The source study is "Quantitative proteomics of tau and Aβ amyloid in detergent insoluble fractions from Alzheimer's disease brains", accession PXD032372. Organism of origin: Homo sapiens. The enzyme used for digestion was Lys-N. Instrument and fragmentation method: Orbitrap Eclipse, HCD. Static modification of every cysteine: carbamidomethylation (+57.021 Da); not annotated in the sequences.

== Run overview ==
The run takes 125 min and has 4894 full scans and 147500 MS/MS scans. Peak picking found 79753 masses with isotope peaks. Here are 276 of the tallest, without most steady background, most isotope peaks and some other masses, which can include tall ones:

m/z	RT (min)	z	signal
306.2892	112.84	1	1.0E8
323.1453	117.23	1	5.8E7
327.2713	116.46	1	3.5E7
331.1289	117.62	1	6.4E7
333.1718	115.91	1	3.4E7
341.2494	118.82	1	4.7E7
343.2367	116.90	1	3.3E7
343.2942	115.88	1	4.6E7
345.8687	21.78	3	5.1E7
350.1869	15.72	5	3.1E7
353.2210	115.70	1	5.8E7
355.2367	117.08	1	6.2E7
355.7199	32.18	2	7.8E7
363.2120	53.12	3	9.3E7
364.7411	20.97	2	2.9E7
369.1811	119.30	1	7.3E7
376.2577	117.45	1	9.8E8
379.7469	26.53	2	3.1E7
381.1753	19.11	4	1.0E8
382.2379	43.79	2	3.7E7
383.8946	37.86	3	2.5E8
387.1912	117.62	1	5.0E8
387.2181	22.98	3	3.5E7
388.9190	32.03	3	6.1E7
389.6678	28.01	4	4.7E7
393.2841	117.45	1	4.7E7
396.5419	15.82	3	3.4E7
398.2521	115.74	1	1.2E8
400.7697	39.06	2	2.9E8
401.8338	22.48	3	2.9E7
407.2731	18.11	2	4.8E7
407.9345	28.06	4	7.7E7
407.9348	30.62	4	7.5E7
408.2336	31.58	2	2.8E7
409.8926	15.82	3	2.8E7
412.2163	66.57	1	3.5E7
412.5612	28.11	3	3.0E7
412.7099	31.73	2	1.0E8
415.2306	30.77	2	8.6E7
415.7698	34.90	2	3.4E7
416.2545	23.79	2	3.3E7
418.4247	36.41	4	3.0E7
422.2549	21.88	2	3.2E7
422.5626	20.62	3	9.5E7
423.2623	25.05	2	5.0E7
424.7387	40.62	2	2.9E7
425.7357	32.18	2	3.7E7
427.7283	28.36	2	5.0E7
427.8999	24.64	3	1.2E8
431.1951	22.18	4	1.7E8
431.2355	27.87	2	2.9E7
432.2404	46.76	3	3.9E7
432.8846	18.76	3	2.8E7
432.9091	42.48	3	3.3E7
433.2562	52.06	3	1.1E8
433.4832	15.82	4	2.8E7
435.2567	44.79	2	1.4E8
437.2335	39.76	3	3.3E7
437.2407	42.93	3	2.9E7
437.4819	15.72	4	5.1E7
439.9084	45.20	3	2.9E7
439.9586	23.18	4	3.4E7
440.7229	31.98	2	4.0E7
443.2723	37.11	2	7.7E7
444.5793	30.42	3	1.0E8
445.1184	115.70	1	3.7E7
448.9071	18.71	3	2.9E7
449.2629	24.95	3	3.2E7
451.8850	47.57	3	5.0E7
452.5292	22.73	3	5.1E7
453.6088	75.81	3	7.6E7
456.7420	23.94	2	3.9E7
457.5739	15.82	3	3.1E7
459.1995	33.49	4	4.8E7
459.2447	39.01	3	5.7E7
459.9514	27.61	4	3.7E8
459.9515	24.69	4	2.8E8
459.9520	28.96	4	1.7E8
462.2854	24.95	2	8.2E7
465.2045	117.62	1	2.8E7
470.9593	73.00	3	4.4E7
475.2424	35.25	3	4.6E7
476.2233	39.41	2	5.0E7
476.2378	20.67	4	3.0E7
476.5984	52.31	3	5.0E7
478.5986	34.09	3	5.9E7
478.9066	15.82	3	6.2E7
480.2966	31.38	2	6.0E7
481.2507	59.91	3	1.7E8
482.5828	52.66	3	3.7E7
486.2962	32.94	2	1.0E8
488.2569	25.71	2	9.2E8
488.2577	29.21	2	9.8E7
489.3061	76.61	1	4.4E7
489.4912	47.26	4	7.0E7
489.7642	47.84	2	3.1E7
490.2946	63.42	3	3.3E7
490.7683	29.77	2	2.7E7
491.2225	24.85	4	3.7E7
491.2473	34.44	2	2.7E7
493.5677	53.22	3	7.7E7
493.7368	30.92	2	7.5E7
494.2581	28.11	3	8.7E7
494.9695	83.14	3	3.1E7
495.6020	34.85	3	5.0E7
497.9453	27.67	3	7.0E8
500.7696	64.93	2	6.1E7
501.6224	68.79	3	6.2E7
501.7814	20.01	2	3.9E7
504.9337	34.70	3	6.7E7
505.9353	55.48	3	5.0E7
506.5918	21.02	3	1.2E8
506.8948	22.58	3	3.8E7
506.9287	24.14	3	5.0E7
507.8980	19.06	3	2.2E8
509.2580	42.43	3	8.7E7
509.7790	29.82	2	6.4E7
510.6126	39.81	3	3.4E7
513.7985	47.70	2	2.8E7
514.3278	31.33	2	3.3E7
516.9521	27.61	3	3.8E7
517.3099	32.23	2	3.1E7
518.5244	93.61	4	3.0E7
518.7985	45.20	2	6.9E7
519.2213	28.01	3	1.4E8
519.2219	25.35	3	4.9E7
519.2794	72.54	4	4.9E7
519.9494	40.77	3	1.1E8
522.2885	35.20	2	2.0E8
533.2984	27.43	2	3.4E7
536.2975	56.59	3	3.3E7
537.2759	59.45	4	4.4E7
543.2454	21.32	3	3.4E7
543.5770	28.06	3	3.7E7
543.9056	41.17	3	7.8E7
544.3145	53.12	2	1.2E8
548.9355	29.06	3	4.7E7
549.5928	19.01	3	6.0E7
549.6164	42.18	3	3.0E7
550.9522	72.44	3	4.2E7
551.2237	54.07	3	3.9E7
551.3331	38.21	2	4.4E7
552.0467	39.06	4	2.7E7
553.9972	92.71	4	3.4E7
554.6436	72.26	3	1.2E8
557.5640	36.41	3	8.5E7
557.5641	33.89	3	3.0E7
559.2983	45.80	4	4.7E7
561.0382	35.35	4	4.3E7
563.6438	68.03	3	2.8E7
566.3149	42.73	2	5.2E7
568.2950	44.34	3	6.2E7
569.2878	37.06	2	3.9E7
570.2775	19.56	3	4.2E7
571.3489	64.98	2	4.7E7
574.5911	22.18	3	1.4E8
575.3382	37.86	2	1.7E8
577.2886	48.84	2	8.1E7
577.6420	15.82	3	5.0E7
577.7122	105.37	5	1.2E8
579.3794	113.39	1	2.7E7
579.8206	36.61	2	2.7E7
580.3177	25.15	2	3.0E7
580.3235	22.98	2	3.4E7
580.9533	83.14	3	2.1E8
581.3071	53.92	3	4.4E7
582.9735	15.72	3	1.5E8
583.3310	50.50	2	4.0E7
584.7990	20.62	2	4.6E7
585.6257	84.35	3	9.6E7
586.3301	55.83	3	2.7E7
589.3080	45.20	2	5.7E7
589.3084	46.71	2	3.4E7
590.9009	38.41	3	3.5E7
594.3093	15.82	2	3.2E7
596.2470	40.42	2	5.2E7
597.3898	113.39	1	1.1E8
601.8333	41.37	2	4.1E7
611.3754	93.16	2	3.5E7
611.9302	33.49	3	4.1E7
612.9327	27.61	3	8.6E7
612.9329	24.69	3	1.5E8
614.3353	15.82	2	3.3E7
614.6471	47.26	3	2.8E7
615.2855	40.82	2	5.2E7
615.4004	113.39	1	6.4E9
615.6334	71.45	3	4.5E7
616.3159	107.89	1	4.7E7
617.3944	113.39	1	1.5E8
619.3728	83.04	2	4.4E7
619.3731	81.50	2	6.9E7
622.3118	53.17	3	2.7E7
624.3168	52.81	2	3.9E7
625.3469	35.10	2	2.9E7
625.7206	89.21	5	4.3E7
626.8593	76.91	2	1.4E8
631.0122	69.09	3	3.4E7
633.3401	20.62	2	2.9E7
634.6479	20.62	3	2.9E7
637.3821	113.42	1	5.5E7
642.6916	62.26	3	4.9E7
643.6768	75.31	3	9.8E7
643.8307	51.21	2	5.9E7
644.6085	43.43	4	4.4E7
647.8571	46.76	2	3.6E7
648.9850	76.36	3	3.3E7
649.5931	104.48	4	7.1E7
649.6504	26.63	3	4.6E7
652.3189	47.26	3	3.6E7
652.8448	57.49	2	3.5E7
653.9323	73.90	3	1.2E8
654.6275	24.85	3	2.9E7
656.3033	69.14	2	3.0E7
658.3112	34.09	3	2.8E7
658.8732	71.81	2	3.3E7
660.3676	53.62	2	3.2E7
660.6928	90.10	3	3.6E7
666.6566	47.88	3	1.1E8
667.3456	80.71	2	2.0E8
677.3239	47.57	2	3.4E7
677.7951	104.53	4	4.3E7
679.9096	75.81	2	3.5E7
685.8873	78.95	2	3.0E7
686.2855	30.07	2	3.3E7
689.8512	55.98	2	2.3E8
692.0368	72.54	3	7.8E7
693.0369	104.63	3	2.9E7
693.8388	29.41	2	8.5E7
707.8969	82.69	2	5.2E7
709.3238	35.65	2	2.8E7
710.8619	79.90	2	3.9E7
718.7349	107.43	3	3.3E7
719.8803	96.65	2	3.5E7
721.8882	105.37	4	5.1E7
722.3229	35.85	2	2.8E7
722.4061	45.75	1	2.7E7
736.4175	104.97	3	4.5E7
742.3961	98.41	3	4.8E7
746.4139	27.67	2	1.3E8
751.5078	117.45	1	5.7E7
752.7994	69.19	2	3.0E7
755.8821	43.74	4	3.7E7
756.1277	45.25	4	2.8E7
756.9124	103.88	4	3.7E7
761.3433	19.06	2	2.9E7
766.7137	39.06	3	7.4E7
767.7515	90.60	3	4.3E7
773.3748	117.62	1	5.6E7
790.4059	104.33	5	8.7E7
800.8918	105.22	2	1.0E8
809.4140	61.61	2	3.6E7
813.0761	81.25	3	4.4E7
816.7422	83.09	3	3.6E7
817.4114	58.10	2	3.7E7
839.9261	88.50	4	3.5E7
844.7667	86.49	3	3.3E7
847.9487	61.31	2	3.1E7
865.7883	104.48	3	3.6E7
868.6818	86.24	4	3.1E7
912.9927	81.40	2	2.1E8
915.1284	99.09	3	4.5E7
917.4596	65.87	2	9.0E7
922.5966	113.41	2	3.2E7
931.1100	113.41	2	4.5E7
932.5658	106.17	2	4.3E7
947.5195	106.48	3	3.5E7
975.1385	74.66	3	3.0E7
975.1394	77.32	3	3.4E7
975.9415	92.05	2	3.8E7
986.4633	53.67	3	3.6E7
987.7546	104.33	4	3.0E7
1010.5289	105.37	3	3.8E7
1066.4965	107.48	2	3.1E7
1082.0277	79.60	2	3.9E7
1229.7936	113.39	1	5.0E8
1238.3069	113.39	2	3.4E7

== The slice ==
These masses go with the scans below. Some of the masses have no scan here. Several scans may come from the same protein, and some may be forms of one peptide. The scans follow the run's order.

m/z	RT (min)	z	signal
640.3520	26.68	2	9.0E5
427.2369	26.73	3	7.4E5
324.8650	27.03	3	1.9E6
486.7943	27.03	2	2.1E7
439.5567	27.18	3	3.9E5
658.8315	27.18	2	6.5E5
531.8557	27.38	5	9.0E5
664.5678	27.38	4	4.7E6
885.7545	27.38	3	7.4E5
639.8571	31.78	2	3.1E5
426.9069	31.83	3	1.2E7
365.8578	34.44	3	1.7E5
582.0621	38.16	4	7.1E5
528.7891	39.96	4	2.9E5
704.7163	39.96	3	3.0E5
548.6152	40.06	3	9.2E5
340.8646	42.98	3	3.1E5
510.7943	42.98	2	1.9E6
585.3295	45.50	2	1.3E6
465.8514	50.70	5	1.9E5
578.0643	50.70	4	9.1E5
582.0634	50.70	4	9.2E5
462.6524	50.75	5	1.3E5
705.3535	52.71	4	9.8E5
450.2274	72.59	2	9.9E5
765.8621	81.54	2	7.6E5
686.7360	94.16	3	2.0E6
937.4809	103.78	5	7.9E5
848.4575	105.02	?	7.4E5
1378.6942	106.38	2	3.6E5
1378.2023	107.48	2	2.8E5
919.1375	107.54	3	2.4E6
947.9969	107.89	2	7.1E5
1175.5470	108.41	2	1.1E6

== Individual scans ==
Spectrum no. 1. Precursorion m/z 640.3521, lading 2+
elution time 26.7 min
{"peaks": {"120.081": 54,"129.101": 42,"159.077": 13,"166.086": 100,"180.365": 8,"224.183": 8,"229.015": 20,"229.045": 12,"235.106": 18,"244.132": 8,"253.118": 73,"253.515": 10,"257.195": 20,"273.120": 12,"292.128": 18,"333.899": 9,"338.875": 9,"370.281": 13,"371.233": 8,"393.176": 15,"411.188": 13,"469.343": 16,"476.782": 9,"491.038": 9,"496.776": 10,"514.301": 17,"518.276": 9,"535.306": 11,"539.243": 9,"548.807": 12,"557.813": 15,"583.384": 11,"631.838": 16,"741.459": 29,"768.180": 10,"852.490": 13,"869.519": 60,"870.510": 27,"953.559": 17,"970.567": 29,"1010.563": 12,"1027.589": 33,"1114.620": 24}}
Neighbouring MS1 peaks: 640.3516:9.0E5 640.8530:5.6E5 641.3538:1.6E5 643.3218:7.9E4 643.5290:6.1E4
Fragment assignments:
166.086  y1
253.118  y2
411.188  y4
539.243  y5
257.195  b2
370.281  b3
469.343  b4
583.384  b5
741.459  b7
371.233  b7²⁺
869.519  b8
970.567  b9
1027.589  b10
514.301  b10²⁺
1114.620  b11
557.813  b11²⁺
235.106  y2-H2O
292.128  y3-H2O
393.176  y4-H2O
852.490  b8-NH3
476.782  b9-H2O²⁺
1010.563  b10-NH3
548.807  b11-H2O²⁺
631.838  precursor-NH3²⁺
159.077  internal SA
273.120  internal NSA
120.081  imm. F
Proposed peptides:
1) KKIVNSAQTGSF - 99%
Protein: ATP synthase F(0) complex subunit g, mitochondrial (ATP5MG, O75964)

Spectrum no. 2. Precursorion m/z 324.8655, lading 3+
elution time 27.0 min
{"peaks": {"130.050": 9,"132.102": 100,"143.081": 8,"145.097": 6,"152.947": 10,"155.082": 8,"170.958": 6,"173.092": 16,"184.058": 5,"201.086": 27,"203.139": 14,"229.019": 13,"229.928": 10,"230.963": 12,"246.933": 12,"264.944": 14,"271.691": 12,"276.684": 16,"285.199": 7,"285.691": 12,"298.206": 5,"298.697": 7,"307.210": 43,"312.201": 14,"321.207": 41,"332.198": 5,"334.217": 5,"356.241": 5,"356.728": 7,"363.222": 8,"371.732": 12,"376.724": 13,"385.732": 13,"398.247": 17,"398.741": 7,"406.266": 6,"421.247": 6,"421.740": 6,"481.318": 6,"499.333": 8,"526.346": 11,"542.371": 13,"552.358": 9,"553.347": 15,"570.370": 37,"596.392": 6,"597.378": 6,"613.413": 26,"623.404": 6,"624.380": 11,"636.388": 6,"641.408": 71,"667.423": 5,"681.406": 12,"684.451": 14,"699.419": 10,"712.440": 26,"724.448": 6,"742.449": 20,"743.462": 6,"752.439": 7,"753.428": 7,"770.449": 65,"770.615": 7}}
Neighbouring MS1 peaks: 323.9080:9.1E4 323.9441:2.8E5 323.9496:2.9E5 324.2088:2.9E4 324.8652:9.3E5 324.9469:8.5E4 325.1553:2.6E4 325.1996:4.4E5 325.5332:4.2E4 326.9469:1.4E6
Fragment assignments:
132.102  y1
203.139  y2
285.199  b2
499.333  b4
570.370  b5
285.691  b5²⁺
641.408  b6
321.207  b6²⁺
770.449  b7
385.732  b7²⁺
421.247  b8²⁺
481.318  b4-H2O
552.358  b5-H2O
553.347  b5-NH3
276.684  b5-H2O²⁺
624.380  b6-NH3
312.201  b6-H2O²⁺
752.439  b7-H2O
753.428  b7-NH3
376.724  b7-H2O²⁺
613.413  a6
143.081  internal AA
145.097  internal TA-CO
155.082  internal TA-H2O
173.092  internal TA
201.086  internal AE
Proposed peptides:
1) KRITAAEAL - 99%
Protein: Calcium/calmodulin-dependent protein kinase type II subunit alpha (CAMK2A, Q9UQM7)

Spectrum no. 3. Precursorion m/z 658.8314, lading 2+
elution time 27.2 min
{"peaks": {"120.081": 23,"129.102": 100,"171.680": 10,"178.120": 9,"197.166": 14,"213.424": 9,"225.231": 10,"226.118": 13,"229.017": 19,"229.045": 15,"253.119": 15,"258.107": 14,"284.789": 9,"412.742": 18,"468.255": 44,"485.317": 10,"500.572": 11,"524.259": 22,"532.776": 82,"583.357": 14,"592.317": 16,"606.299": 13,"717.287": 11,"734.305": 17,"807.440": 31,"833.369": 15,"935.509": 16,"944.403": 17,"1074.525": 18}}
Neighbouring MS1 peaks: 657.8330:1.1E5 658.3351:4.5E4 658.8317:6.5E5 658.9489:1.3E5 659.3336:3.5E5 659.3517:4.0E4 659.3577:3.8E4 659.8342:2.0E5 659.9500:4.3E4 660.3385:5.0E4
Fragment assignments:
253.119  y2
734.305  y6
833.369  y7
1074.525  y9
583.357  b5
807.440  b7
935.509  b8
468.255  b8²⁺
532.776  b9²⁺
717.287  y6-NH3
944.403  y8-NH3
226.118  b2-NH3
524.259  b9-NH3²⁺
258.107  internal QE
120.081  imm. F
Proposed peptides:
1) KNIQVSHQEFS - 99%
Protein: Programmed cell death 6-interacting protein (PDCD6IP, Q8WUM4)

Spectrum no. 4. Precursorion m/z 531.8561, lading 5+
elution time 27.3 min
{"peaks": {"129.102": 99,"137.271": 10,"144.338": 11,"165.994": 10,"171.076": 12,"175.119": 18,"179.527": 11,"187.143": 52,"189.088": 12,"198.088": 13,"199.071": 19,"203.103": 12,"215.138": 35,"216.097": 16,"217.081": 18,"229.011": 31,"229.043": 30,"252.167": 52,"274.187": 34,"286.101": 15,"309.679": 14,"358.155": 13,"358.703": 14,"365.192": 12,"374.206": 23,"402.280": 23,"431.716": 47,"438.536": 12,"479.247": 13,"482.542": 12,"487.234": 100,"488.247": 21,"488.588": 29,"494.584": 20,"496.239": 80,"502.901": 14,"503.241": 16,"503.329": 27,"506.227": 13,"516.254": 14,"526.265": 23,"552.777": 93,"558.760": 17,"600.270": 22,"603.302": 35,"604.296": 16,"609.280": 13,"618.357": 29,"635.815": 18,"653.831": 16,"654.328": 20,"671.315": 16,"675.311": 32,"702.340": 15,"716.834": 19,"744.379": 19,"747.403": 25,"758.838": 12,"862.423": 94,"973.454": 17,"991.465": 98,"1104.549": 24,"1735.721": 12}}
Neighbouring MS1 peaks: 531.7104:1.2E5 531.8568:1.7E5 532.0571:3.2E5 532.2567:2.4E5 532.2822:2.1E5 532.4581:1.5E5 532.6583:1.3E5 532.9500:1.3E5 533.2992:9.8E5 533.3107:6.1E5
Fragment assignments:
175.119  y1
274.187  y2
402.280  y3
503.329  y4
252.167  y4²⁺
618.357  y5
309.679  y5²⁺
747.403  y6
374.206  y6²⁺
862.423  y7
431.716  y7²⁺
991.465  y8
496.239  y8²⁺
1104.549  y9
552.777  y9²⁺
603.302  y10²⁺
653.831  y11²⁺
744.379  b7
675.311  b13²⁺
365.192  y6-H2O²⁺
973.454  y8-H2O
487.234  y8-H2O²⁺
702.340  y12-NH3²⁺
558.760  b11-H2O²⁺
609.280  b12-H2O²⁺
716.834  b14-H2O²⁺
171.076  internal ST-H2O
187.143  internal TI-CO
189.088  internal ST
198.088  internal TN-H2O
199.071  internal ES-H2O
203.103  internal TT
215.138  internal TI
216.097  internal TN
217.081  internal ES
654.328  y11²⁺ isotope
Proposed peptides:
1) KSDGVKESSESTNTTIEDEDTKVR - 99%
Protein: Calcium/calmodulin-dependent protein kinase type II subunit alpha (CAMK2A, Q9UQM7)

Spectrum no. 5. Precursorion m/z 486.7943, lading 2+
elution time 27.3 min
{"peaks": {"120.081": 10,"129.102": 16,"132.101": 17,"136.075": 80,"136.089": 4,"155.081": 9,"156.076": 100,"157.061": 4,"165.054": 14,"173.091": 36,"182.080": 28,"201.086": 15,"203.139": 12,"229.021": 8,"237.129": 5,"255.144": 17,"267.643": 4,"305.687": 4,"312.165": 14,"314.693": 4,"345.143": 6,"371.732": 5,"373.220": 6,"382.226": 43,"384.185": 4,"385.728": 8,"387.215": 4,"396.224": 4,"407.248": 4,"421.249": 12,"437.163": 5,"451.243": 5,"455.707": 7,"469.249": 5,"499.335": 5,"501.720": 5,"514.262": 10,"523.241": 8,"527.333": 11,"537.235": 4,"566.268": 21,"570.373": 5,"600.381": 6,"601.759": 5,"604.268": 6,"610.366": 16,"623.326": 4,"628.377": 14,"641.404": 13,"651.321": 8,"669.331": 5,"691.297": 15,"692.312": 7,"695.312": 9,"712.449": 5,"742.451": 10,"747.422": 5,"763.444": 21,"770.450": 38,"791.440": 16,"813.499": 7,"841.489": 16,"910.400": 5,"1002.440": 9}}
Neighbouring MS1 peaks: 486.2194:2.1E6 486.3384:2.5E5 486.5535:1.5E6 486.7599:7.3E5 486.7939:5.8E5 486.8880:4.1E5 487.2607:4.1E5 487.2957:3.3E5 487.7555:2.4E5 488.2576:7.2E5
The same neutral mass as scan 2, in a different charge state and at about the same time. Recurring here: that scan's b4, b5, b6, b7, b7²⁺, b8²⁺, y1 and y2.
Fragment assignments:
132.101  y1
203.139  y2
499.335  b4
570.373  b5
641.404  b6
770.450  b7
385.728  b7²⁺
841.489  b8
421.249  b8²⁺
742.451  a7
Proposed peptides:
1) KRITAAEAL - 99%
Protein: Calcium/calmodulin-dependent protein kinase type II subunit alpha (CAMK2A, Q9UQM7)

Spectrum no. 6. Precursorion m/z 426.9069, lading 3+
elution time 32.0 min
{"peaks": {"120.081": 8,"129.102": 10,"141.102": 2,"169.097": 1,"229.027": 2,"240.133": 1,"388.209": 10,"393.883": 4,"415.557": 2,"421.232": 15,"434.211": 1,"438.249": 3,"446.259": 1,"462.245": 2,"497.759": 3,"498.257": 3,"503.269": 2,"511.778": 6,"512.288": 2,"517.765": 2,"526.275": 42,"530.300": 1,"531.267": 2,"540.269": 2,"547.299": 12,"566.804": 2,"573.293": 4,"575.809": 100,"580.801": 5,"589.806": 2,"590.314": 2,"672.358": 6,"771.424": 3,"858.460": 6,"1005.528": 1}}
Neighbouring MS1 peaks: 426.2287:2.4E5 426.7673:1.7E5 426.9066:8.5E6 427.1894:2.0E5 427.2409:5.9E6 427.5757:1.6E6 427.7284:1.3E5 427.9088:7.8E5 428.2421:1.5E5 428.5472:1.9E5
Fragment assignments:
434.211  y3
590.314  y4
438.249  y7²⁺
511.778  y8²⁺
547.299  y9²⁺
575.809  y10²⁺
672.358  y5-NH3
771.424  y6-NH3
858.460  y7-NH3
1005.528  y8-NH3
503.269  y8-NH3²⁺
566.804  y10-H2O²⁺
169.097  b2-NH3
240.133  b3-NH3
120.081  b3-H2O²⁺
573.293  b6-NH3
421.232  precursor-NH3³⁺
Proposed peptides:
1) KGAFSVVRRCV - 99%
Protein: Calcium/calmodulin-dependent protein kinase type II subunit alpha (CAMK2A, Q9UQM7) (or a close relative)

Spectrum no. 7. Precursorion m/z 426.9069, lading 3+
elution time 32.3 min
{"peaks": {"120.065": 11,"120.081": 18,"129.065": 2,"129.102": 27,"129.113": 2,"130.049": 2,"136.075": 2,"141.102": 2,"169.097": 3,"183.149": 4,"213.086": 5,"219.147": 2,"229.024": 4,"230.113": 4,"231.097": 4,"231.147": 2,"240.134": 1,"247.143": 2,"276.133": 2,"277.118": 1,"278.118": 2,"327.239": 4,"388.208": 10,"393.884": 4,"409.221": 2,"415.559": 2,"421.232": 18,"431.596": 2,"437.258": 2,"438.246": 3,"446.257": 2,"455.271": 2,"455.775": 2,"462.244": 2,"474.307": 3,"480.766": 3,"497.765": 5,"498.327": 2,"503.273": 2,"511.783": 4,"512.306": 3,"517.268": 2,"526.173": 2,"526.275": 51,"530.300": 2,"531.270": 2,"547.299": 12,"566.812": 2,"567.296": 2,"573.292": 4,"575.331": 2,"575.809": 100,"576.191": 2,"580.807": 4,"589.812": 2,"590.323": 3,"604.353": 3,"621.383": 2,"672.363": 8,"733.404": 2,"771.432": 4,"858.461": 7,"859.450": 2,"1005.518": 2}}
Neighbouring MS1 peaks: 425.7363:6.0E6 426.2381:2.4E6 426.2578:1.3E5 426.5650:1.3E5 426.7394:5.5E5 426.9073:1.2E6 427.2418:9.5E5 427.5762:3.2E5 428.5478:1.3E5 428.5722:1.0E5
The same precursor as scan 6 and at about the same time. Shared peaks include that scan's y7²⁺, y8²⁺, y9²⁺ and y10²⁺.
Fragment assignments:
278.118  y2
438.246  y7²⁺
511.783  y8²⁺
547.299  y9²⁺
575.809  y10²⁺
590.323  b6
573.292  y4-NH3
771.432  y6-NH3
858.461  y7-NH3
1005.518  y8-NH3
503.273  y8-NH3²⁺
566.812  y10-H2O²⁺
567.296  y10-NH3²⁺
169.097  b2-NH3
240.134  b3-NH3
120.081  b3-H2O²⁺
672.363  b7-NH3
421.232  precursor-NH3³⁺
129.065  internal GA
276.133  internal GAF
129.113  imm. R
Proposed peptides:
1) KGAFSVVRRCV - 99%
Protein: Calcium/calmodulin-dependent protein kinase type II subunit alpha (CAMK2A, Q9UQM7) (or a close relative)

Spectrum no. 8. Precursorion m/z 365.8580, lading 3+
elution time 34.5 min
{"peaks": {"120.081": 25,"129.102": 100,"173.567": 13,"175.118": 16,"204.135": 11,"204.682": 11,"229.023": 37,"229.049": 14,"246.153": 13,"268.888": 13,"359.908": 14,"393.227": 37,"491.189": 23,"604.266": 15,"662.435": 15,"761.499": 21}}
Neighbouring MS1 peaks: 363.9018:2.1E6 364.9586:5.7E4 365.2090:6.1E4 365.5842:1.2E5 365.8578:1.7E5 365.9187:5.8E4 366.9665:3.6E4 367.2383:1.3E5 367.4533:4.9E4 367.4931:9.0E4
Fragment assignments:
175.118  y1
246.153  y2
393.227  y3
491.189  b4
604.266  b5
120.081  imm. F
Proposed peptides:
1) KCSDIVFAR - 99%
Protein: Programmed cell death 6-interacting protein (PDCD6IP, Q8WUM4)

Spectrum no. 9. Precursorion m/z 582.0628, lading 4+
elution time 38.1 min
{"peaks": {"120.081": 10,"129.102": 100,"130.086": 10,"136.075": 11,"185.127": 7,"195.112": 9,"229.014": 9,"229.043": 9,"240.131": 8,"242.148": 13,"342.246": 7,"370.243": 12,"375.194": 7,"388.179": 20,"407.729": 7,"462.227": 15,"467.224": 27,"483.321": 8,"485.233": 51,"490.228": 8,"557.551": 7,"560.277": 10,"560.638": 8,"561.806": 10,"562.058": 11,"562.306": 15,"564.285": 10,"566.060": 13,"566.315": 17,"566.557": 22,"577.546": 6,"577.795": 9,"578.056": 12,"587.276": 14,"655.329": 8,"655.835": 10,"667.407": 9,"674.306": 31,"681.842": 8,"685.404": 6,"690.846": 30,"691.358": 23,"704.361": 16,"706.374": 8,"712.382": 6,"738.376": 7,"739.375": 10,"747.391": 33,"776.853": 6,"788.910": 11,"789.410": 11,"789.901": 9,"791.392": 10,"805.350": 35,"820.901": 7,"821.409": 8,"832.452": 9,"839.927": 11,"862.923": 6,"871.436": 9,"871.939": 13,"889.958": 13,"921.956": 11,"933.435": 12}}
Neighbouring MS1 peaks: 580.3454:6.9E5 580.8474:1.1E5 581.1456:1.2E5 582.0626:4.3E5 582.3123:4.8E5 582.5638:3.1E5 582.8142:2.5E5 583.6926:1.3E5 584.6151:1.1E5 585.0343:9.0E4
Fragment assignments:
375.194  y4
462.227  y5
704.361  y8
791.392  y9
655.329  y13²⁺
690.846  y14²⁺
747.391  y15²⁺
820.901  y16²⁺
871.436  y17²⁺
921.956  y18²⁺
370.243  b4
483.321  b5
832.452  b8
839.927  b16²⁺
129.102  y1-H2O
130.086  y1-NH3
681.842  y14-H2O²⁺
738.376  y15-H2O²⁺
788.910  y16-CH4SO²⁺
862.923  y17-NH3²⁺
889.958  y18-CH4SO²⁺
240.131  b3-NH3
120.081  b3-H2O²⁺
667.407  b7-H2O
407.729  b8-H2O²⁺
342.246  a4
566.060  precursor-CH4SO⁴⁺
577.546  precursor-H2O⁴⁺
577.795  precursor-NH3⁴⁺
242.148  internal GAI
566.315  precursor-CH4SO⁴⁺ isotope
655.835  y13²⁺ isotope
789.410  y16-CH4SO²⁺ isotope
821.409  y16²⁺ isotope
871.939  y17²⁺ isotope
Proposed peptides:
1) KGAILTTM(ox)LATRNFSGGKSGGNK - 99%
Protein: Calcium/calmodulin-dependent protein kinase type II subunit alpha (CAMK2A, Q9UQM7)

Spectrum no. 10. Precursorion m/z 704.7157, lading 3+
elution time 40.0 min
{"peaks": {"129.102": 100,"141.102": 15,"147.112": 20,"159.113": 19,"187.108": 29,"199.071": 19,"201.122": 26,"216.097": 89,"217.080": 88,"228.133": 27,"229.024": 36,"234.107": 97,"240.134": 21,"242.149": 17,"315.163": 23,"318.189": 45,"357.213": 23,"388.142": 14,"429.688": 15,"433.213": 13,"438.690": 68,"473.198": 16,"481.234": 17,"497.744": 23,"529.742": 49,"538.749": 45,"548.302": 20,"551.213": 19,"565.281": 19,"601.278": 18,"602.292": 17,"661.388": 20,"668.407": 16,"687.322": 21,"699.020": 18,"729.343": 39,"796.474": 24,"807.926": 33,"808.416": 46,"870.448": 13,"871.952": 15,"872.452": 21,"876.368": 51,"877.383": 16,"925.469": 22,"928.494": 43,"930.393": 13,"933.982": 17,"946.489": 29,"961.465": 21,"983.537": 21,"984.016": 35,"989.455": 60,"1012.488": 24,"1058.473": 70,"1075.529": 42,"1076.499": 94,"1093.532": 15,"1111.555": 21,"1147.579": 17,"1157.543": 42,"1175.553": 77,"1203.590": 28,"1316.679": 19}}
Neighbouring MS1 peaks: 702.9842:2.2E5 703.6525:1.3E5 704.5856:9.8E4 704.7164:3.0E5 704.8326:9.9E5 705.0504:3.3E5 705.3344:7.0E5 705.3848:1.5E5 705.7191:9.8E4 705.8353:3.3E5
Fragment assignments:
147.112  y1
946.489  y8
1075.529  y9
1203.590  y10
602.292  y10²⁺
1316.679  y11
807.926  y14²⁺
871.952  y15²⁺
928.494  y16²⁺
668.407  b6
796.474  b7
933.982  b16²⁺
129.102  y1-H2O
357.213  y3-NH3
984.016  y17-NH3²⁺
240.134  b2-NH3
925.469  b16-NH3²⁺
872.452  y15²⁺ isotope
Proposed peptides:
1) KQLQGIQIQEAETRDQVK - 99%
Protein: Rab GTPase-binding effector protein 1 (RABEP1, Q15276)
Looks chimeric with: KEVDEQM(ox)LSVQS, 2+, precursor 704.83. Ions: y2 234.107, b5 601.278, b6 729.343, b7 876.368, b8 989.455, b10 1175.553

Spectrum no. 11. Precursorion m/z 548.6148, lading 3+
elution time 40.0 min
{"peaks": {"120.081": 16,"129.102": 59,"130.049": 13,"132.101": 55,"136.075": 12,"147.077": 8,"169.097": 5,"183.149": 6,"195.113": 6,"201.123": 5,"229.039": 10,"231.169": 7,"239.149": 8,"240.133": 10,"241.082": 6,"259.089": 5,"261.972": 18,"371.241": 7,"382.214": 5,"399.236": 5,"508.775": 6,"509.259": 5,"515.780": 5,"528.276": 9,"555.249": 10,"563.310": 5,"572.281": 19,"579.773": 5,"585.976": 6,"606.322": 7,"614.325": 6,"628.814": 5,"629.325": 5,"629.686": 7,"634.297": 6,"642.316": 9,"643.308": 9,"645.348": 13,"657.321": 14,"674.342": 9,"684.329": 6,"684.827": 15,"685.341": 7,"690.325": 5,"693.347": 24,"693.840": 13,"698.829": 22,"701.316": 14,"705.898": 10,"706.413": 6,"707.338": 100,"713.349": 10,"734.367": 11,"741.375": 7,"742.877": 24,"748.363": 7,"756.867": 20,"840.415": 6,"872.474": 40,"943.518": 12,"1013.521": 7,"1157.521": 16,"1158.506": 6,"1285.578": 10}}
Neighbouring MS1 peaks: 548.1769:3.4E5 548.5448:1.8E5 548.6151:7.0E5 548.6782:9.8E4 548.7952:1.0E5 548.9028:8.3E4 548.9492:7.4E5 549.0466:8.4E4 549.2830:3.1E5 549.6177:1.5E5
Fragment assignments:
132.101  y1
231.169  y2
645.348  y5
872.474  y7
943.518  y8
572.281  b5
701.316  b6
707.338  b12²⁺
756.867  b13²⁺
528.276  y9-NH3²⁺
642.316  y11-NH3²⁺
685.341  y12-H2O²⁺
239.149  b2-H2O
240.133  b2-NH3
120.081  b2-H2O²⁺
555.249  b5-NH3
634.297  b11-NH3²⁺
698.829  b12-NH3²⁺
748.363  b13-NH3²⁺
241.082  internal EE-H2O
259.089  internal EE
399.236  internal LRE
Proposed peptides:
1) KQSNNEANLREEVL - 90%
Protein: Programmed cell death 6-interacting protein (PDCD6IP, Q8WUM4)

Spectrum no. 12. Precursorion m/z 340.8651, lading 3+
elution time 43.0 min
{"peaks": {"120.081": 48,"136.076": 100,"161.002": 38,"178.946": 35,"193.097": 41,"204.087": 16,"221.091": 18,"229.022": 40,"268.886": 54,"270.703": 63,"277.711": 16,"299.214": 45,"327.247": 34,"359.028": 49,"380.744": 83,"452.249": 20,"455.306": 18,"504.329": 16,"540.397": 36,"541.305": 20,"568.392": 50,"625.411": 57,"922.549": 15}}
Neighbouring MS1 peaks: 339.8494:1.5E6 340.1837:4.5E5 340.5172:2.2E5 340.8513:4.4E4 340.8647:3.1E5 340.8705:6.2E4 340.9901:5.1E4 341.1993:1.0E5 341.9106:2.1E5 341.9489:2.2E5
Fragment assignments:
455.306  b4
568.392  b5
625.411  b6
452.249  b8²⁺
540.397  a5
136.076  imm. Y
Proposed peptides:
1) KRGIIGYDV - 98%
Protein: ATP synthase F(0) complex subunit g, mitochondrial (ATP5MG, O75964)

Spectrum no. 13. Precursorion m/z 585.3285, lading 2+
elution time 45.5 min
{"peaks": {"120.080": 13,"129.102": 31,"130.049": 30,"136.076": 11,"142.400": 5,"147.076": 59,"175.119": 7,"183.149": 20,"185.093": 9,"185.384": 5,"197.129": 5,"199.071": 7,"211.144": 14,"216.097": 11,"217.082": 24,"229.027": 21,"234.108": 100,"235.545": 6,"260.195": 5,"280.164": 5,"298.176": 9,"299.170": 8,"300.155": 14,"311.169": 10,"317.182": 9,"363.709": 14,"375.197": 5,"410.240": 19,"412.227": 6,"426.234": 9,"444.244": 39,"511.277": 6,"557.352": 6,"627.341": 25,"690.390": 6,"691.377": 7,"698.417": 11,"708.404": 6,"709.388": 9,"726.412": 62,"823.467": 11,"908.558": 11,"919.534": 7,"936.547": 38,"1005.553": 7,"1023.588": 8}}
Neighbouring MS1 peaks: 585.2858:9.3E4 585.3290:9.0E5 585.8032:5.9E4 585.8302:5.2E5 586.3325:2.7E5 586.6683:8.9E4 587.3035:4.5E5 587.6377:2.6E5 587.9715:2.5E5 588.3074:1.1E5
Fragment assignments:
147.076  y1
234.108  y2
444.244  y4
317.182  b3
627.341  b6
726.412  b7
363.709  b7²⁺
823.467  b8
936.547  b9
1023.588  b10
130.049  y1-NH3
216.097  y2-H2O
217.082  y2-NH3
426.234  y4-H2O
299.170  b3-H2O
300.155  b3-NH3
708.404  b7-H2O
709.388  b7-NH3
698.417  a7
908.558  a9
183.149  internal PI-CO
197.129  internal PV
211.144  internal PI
280.164  internal TPV-H2O
298.176  internal TPV
311.169  internal PVN
410.240  internal PVNV
Proposed peptides:
1) KSTPVNVPISQ - 99%
Protein: Programmed cell death 6-interacting protein (PDCD6IP, Q8WUM4)

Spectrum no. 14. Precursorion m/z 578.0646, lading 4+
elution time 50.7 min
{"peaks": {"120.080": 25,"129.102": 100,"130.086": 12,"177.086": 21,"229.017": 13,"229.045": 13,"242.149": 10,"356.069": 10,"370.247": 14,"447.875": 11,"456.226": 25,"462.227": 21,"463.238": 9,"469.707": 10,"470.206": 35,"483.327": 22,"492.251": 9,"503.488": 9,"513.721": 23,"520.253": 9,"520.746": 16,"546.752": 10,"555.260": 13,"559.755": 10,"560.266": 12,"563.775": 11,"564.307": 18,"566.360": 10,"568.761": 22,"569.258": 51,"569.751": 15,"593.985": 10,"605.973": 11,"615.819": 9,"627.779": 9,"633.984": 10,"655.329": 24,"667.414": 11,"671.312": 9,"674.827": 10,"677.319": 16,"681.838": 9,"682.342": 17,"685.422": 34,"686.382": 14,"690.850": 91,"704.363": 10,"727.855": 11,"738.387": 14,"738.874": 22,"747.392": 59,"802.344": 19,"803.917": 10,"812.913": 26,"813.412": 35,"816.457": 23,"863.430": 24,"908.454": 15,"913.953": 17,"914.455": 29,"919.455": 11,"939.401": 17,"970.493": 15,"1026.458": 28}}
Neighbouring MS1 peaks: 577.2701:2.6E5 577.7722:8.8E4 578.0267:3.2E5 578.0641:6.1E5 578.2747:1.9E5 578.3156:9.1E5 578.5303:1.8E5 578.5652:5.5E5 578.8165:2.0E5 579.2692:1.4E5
Compared with scan 9, this peptide measures about 15.99 Da lighter. Recurring here: scan 9's b4, b5, y5, y8, y13²⁺, y14²⁺ and y15²⁺. Moved by the same mass, divided by the ion's charge: that scan's b8 to 816.457, y16²⁺ to 812.913, y17²⁺ to 863.430, y18²⁺ to 913.953.
Fragment assignments:
462.227  y5
704.363  y8
655.329  y13²⁺
690.850  y14²⁺
747.392  y15²⁺
812.913  y16²⁺
863.430  y17²⁺
913.953  y18²⁺
970.493  y19²⁺
370.247  b4
483.327  b5
685.422  b7
816.457  b8
686.382  b13²⁺
129.102  y1-H2O
130.086  y1-NH3
681.838  y14-H2O²⁺
682.342  y14-NH3²⁺
738.387  y15-H2O²⁺
738.874  y15-NH3²⁺
803.917  y16-H2O²⁺
120.080  b3-H2O²⁺
566.360  b6-H2O
667.414  b7-H2O
242.149  internal GAI
813.412  y16²⁺ isotope
914.455  y18²⁺ isotope
Proposed peptides:
1) KGAILTTMLATRNFSGGKSGGNK - 90%
Protein: Calcium/calmodulin-dependent protein kinase type II subunit alpha (CAMK2A, Q9UQM7)

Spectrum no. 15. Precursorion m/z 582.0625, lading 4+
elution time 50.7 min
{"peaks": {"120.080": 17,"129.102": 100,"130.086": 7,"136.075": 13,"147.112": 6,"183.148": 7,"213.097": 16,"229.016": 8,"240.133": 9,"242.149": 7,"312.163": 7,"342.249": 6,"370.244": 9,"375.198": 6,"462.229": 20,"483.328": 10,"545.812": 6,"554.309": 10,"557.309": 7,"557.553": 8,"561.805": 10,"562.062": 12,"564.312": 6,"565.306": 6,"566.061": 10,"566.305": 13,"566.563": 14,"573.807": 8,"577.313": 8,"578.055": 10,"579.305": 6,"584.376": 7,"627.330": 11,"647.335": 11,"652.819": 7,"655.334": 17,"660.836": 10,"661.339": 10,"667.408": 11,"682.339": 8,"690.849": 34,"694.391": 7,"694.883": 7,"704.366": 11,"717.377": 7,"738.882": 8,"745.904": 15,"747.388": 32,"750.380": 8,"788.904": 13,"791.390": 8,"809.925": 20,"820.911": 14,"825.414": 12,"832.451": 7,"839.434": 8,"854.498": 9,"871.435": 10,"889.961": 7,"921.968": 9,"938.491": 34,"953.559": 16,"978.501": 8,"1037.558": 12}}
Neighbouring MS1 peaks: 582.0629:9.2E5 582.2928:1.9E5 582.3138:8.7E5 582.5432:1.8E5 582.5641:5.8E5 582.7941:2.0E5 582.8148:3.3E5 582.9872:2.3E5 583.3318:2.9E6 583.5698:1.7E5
Same precursor as scan 9, but 13 min later. The peaks in common include that scan's y8, y9, y13²⁺, y14²⁺, y15²⁺, y16²⁺, y17²⁺ and y18²⁺.
Fragment assignments:
147.112  y1
375.198  y4
462.229  y5
704.366  y8
791.390  y9
655.334  y13²⁺
690.849  y14²⁺
747.388  y15²⁺
820.911  y16²⁺
871.435  y17²⁺
921.968  y18²⁺
978.501  y19²⁺
370.244  b4
483.328  b5
584.376  b6
832.451  b8
694.391  b13²⁺
579.305  b17³⁺
129.102  y1-H2O
130.086  y1-NH3
682.339  y14-NH3²⁺
738.882  y15-NH3²⁺
839.434  y17-CH4SO²⁺
889.961  y18-CH4SO²⁺
240.133  b3-NH3
120.080  b3-H2O²⁺
667.408  b7-H2O
342.249  a4
566.061  precursor-CH4SO⁴⁺
242.149  internal GAI
Proposed peptides:
1) KGAILTTM(ox)LATRNFSGGKSGGNK - 99%
Protein: Calcium/calmodulin-dependent protein kinase type II subunit alpha (CAMK2A, Q9UQM7)

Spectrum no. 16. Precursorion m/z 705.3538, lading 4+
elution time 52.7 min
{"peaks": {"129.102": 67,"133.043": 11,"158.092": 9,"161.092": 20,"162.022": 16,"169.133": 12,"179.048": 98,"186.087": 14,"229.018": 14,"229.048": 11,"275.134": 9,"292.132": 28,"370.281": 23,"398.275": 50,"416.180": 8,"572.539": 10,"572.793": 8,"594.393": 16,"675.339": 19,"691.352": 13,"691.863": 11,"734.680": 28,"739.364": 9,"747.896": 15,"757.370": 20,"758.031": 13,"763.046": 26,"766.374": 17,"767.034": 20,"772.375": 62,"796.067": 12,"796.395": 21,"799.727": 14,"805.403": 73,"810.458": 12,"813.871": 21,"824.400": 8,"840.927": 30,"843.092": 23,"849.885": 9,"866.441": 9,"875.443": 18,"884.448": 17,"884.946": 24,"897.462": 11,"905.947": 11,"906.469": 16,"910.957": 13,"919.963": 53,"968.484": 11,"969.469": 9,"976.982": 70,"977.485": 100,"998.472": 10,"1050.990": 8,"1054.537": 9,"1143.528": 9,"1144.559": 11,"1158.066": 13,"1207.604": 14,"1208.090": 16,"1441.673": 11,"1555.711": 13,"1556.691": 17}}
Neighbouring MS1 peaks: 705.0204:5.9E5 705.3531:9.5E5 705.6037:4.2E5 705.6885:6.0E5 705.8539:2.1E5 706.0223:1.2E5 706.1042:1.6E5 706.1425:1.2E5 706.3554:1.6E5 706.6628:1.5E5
Fragment assignments:
179.048  y1
292.132  y2
897.462  b9
739.364  b13²⁺
1050.990  b18²⁺
734.680  b19³⁺
1158.066  b20²⁺
772.375  b20³⁺
1207.604  b21²⁺
805.403  b21³⁺
843.092  b22³⁺
824.400  y13-NH3²⁺
133.043  imm. C(cam)
Proposed peptides:
1) KAVQADGQVKECYQSHRDTIVLLC - 90%
Protein: Programmed cell death 6-interacting protein (PDCD6IP, Q8WUM4)

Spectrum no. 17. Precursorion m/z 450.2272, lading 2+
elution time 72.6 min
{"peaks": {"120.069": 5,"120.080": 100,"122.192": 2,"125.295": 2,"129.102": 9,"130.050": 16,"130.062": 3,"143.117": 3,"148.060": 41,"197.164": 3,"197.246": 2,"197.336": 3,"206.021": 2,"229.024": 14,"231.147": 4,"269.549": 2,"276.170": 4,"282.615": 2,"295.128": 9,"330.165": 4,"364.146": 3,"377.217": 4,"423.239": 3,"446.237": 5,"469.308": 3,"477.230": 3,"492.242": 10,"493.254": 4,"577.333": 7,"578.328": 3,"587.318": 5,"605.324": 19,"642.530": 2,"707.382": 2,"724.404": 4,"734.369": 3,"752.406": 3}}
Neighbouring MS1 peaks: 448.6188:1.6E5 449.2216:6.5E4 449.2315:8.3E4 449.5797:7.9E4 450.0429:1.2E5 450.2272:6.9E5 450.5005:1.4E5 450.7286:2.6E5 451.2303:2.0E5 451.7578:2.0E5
Fragment assignments:
148.060  y1
295.128  y2
276.170  b2
377.217  b3
492.242  b4
605.324  b5
130.050  y1-H2O
587.318  b5-H2O
577.333  a5
330.165  internal TDL
477.230  internal FTDL
120.080  imm. F
Proposed peptides:
1) KFTDLFE - 99%
Protein: Programmed cell death 6-interacting protein (PDCD6IP, Q8WUM4)

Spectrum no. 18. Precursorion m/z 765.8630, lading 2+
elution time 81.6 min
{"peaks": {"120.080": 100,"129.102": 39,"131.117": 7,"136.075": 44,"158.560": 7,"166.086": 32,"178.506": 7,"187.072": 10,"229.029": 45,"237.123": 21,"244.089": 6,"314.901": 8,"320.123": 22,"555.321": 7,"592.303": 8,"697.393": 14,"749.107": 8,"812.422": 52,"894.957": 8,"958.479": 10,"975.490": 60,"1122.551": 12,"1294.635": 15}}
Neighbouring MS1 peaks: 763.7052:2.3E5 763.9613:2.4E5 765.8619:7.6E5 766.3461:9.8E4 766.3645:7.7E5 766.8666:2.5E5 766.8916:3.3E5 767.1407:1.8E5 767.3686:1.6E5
Fragment assignments:
166.086  y1
237.123  y2
555.321  b5
697.393  b7
812.422  b8
975.490  b9
1122.551  b10
958.479  b9-NH3
187.072  internal AD
244.089  internal GDA
320.123  internal FGD
120.080  imm. F
136.075  imm. Y
Proposed peptides:
1) KLANQAADYFGDAF - 99%
Protein: Programmed cell death 6-interacting protein (PDCD6IP, Q8WUM4)

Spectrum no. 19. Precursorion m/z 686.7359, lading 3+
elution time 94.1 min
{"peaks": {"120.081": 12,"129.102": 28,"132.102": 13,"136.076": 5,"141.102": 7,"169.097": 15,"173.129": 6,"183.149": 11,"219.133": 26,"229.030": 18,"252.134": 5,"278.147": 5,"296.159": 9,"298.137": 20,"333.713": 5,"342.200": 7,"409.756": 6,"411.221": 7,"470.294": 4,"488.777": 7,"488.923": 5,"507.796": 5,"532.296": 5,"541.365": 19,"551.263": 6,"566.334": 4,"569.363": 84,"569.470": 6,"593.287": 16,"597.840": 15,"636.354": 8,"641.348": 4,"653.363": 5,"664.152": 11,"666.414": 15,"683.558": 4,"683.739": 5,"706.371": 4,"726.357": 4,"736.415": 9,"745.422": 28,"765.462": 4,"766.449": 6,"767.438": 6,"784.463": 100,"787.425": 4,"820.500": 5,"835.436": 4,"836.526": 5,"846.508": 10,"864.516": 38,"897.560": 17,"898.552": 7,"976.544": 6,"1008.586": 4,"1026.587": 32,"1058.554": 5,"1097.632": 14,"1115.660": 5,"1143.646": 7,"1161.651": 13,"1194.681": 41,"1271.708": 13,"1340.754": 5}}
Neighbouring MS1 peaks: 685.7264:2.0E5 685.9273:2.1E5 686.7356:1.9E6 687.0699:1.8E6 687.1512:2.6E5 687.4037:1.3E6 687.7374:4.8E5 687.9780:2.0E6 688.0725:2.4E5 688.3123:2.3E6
Fragment assignments:
132.102  y1
219.133  y2
784.463  y7
897.560  y8
1026.587  y9
1097.632  y10
1194.681  y11
597.840  y11²⁺
745.422  y14²⁺
470.294  b4
569.363  b5
666.414  b6
333.713  b6²⁺
864.516  b8
1161.651  b11
766.449  y7-H2O
767.438  y7-NH3
1008.586  y9-H2O
736.415  y14-H2O²⁺
846.508  b8-H2O
507.796  b10-H2O²⁺
1143.646  b11-H2O
836.526  a8
141.102  internal PA-CO
169.097  internal PA
278.147  internal PPT-H2O
296.159  internal PPT
298.137  internal PAE
342.200  internal VEL
411.221  internal PAEI
593.287  internal PPTPAE
Proposed peptides:
1) KVELVPPTPAEIPRAIQSL - 99%
Protein: ATP synthase F(0) complex subunit g, mitochondrial (ATP5MG, O75964)

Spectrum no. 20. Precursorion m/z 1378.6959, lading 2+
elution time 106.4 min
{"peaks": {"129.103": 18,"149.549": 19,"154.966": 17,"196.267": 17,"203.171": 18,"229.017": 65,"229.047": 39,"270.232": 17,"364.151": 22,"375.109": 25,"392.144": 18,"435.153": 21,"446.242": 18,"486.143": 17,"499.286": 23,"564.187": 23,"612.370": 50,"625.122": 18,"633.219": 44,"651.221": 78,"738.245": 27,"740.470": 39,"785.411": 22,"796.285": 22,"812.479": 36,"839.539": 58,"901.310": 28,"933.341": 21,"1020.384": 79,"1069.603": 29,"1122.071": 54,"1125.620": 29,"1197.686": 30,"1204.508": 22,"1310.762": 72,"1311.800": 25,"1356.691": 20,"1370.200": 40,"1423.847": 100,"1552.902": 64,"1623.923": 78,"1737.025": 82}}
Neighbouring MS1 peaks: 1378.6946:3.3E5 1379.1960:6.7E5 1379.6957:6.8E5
Fragment assignments:
933.341  y8
1020.384  y9
1204.508  y11
499.286  b4
612.370  b5
740.470  b6
839.539  b7
1197.686  b10
1310.762  b11
1423.847  b12
1552.902  b13
1623.923  b14
812.479  b14²⁺
1737.025  b15
1370.200  precursor-NH3²⁺
364.151  internal FES
392.144  internal DFE
435.153  internal N(deam)GDF
Proposed peptides:
1) KQEIIKVTEQLIEAISN(deam)GDFESYT - 75%
Protein: Calcium/calmodulin-dependent protein kinase type II subunit alpha (CAMK2A, Q9UQM7), if the peptide is right

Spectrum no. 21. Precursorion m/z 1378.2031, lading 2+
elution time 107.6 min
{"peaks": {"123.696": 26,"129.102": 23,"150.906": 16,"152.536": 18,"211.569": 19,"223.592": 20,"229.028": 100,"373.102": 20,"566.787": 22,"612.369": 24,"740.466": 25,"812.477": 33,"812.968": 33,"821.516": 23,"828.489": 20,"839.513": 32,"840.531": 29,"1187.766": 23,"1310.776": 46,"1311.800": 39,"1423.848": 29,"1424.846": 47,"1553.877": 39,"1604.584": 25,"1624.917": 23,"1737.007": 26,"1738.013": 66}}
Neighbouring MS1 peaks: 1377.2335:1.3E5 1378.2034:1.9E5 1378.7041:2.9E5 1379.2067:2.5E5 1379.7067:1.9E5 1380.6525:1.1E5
Fragment assignments:
612.369  b5
740.466  b6
1310.776  b11
1423.848  b12
812.477  b14²⁺
1737.007  b15
821.516  b7-H2O
1424.846  b12 isotope
Proposed peptides:
1) KQEIIKVTEQLIEAISNGDFESYT - 90%
Protein: Calcium/calmodulin-dependent protein kinase type II subunit alpha (CAMK2A, Q9UQM7)

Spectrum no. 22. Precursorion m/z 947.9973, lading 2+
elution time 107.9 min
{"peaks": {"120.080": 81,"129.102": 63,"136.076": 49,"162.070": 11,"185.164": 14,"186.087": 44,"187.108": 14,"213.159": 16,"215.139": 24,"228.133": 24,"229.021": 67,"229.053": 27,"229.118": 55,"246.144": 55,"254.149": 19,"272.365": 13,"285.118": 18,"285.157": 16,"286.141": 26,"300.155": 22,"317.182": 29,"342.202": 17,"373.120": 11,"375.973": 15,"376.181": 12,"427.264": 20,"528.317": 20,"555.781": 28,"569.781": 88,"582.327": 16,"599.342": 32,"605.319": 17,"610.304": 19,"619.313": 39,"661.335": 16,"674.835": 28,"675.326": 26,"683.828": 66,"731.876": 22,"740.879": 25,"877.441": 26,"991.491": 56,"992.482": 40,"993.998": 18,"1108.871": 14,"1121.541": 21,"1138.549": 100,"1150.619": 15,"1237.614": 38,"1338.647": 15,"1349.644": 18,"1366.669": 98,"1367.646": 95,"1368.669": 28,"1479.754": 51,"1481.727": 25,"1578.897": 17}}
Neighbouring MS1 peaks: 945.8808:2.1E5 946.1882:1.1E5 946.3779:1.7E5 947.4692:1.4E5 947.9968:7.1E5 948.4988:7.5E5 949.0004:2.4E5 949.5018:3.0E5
Fragment assignments:
246.144  y2
317.182  y3
427.264  b4
528.317  b5
599.342  b6
877.441  b8
991.491  b9
1138.549  b10
569.781  b10²⁺
1237.614  b11
619.313  b11²⁺
1366.669  b12
683.828  b12²⁺
1479.754  b13
228.133  y2-H2O
229.118  y2-NH3
300.155  y3-NH3
582.327  b6-NH3
1121.541  b10-NH3
610.304  b11-H2O²⁺
1349.644  b12-NH3
674.835  b12-H2O²⁺
675.326  b12-NH3²⁺
731.876  b13-NH3²⁺
185.164  internal LV-CO
186.087  internal AN
213.159  internal LV
285.157  internal VAN
342.202  internal VEL
120.080  imm. F
136.076  imm. Y
Proposed peptides:
1) KNLATAYDNFVELVANL - 99%
Protein: Programmed cell death 6-interacting protein (PDCD6IP, Q8WUM4)

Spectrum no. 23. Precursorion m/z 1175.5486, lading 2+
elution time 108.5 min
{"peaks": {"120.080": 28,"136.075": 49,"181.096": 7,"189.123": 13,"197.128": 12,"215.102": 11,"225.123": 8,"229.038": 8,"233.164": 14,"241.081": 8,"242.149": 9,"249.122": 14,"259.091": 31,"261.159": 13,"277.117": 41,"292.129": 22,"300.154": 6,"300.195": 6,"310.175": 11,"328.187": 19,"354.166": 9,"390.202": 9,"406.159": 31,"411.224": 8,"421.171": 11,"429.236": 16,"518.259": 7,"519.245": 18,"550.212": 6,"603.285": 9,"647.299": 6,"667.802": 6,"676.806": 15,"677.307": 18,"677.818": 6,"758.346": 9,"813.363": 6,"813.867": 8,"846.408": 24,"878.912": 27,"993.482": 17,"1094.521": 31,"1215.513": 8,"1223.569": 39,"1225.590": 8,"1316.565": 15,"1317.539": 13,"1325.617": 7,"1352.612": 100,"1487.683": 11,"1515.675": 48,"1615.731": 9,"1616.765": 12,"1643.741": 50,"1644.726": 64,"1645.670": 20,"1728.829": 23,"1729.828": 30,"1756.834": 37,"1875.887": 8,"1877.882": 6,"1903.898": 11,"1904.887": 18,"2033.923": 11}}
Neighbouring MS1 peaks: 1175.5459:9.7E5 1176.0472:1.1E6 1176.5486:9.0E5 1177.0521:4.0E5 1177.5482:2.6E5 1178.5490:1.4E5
Fragment assignments:
189.123  y2
215.102  b2
328.187  b3
429.236  b4
846.408  b7
993.482  b8
1094.521  b9
1223.569  b10
1352.612  b11
676.806  b11²⁺
1515.675  b12
758.346  b12²⁺
1643.741  b13
1756.834  b14
878.912  b14²⁺
1903.898  b15
300.154  y3-H2O
1487.683  y12-NH3
310.175  b3-H2O
411.224  b4-H2O
603.285  b10-H2O²⁺
667.802  b11-H2O²⁺
813.363  b13-H2O²⁺
813.867  b13-NH3²⁺
300.195  a3
1615.731  a13
1728.829  a14
1875.887  a15
233.164  internal LF-CO
241.081  internal EE-H2O
242.149  internal QL
249.122  internal FT
259.091  internal EE
261.159  internal LF
277.117  internal FE
292.129  internal YQ
390.202  internal LFE
406.159  internal FEE
421.171  internal EYQ
518.259  internal QLFE
519.245  internal LFEE
550.212  internal EEYQ
120.080  imm. F
136.075  imm. Y
677.307  b11²⁺ isotope
1729.828  a14 isotope
1904.887  b15 isotope
Proposed peptides:
1) (ac)-ATITCTRFTEEYQLFEELG - 99%
Protein: Calcium/calmodulin-dependent protein kinase type II subunit alpha (CAMK2A, Q9UQM7)

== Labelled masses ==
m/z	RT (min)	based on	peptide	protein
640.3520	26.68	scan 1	KKIVNSAQTGSF	ATP5MG
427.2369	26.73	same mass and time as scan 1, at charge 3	KKIVNSAQTGSF	ATP5MG
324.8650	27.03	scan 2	KRITAAEAL	CAMK2A
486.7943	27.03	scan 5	KRITAAEAL	CAMK2A
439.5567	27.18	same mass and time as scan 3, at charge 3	KNIQVSHQEFS	PDCD6IP
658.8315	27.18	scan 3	KNIQVSHQEFS	PDCD6IP
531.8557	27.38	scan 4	KSDGVKESSESTNTTIEDEDTKVR	CAMK2A
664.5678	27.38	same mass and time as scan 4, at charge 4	KSDGVKESSESTNTTIEDEDTKVR	CAMK2A
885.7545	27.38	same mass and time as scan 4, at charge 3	KSDGVKESSESTNTTIEDEDTKVR	CAMK2A
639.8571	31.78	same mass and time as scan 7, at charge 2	KGAFSVVRRCV	CAMK2A (or a close relative)
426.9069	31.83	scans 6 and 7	KGAFSVVRRCV	CAMK2A (or a close relative)
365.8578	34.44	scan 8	KCSDIVFAR	PDCD6IP
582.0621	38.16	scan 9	KGAILTTM(ox)LATRNFSGGKSGGNK	CAMK2A
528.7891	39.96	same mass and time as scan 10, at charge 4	KQLQGIQIQEAETRDQVK	RABEP1
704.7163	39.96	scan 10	KQLQGIQIQEAETRDQVK	RABEP1
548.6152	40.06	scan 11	KQSNNEANLREEVL	PDCD6IP
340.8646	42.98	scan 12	KRGIIGYDV	ATP5MG
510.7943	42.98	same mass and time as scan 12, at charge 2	KRGIIGYDV	ATP5MG
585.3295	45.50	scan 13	KSTPVNVPISQ	PDCD6IP
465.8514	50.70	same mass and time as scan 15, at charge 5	KGAILTTM(ox)LATRNFSGGKSGGNK	CAMK2A
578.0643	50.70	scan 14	KGAILTTMLATRNFSGGKSGGNK	CAMK2A
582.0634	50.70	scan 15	KGAILTTM(ox)LATRNFSGGKSGGNK	CAMK2A
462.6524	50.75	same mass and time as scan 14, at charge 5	KGAILTTMLATRNFSGGKSGGNK	CAMK2A
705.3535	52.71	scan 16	KAVQADGQVKECYQSHRDTIVLLC	PDCD6IP
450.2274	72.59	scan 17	KFTDLFE	PDCD6IP
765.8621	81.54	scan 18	KLANQAADYFGDAF	PDCD6IP
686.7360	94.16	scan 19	KVELVPPTPAEIPRAIQSL	ATP5MG
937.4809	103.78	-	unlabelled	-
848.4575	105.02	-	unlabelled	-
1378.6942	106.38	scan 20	KQEIIKVTEQLIEAISN(deam)GDFESYT (uncertain)	CAMK2A, if the peptide is right
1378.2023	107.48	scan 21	KQEIIKVTEQLIEAISNGDFESYT	CAMK2A
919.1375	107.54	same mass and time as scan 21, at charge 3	KQEIIKVTEQLIEAISNGDFESYT	CAMK2A
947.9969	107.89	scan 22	KNLATAYDNFVELVANL	PDCD6IP
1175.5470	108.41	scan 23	(ac)-ATITCTRFTEEYQLFEELG	CAMK2A

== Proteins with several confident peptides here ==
- Scans 1, 12 and 19: 3 peptides of ATP synthase F(0) complex subunit g, mitochondrial (ATP5MG, O75964). These scans cover residues 35-65 and 95-103 of its 103 residues.
- Scans 2, 4, 5, 6, 7, 9, 14, 15, 21 and 23: 6 peptides of Calcium/calmodulin-dependent protein kinase type II subunit alpha (CAMK2A, Q9UQM7). These scans cover residues 2-31, 258-266 and 300-370 of its 478 residues. 1 of the peptides could also come from a close relative. Scan 20 may belong here too.
- Scans 3, 8, 11, 13, 16, 17, 18 and 22: 8 peptides of Programmed cell death 6-interacting protein (PDCD6IP, Q8WUM4). These scans cover residues 215-228, 339-356, 501-524, 627-637, 640-670 and 690-698 of its 868 residues.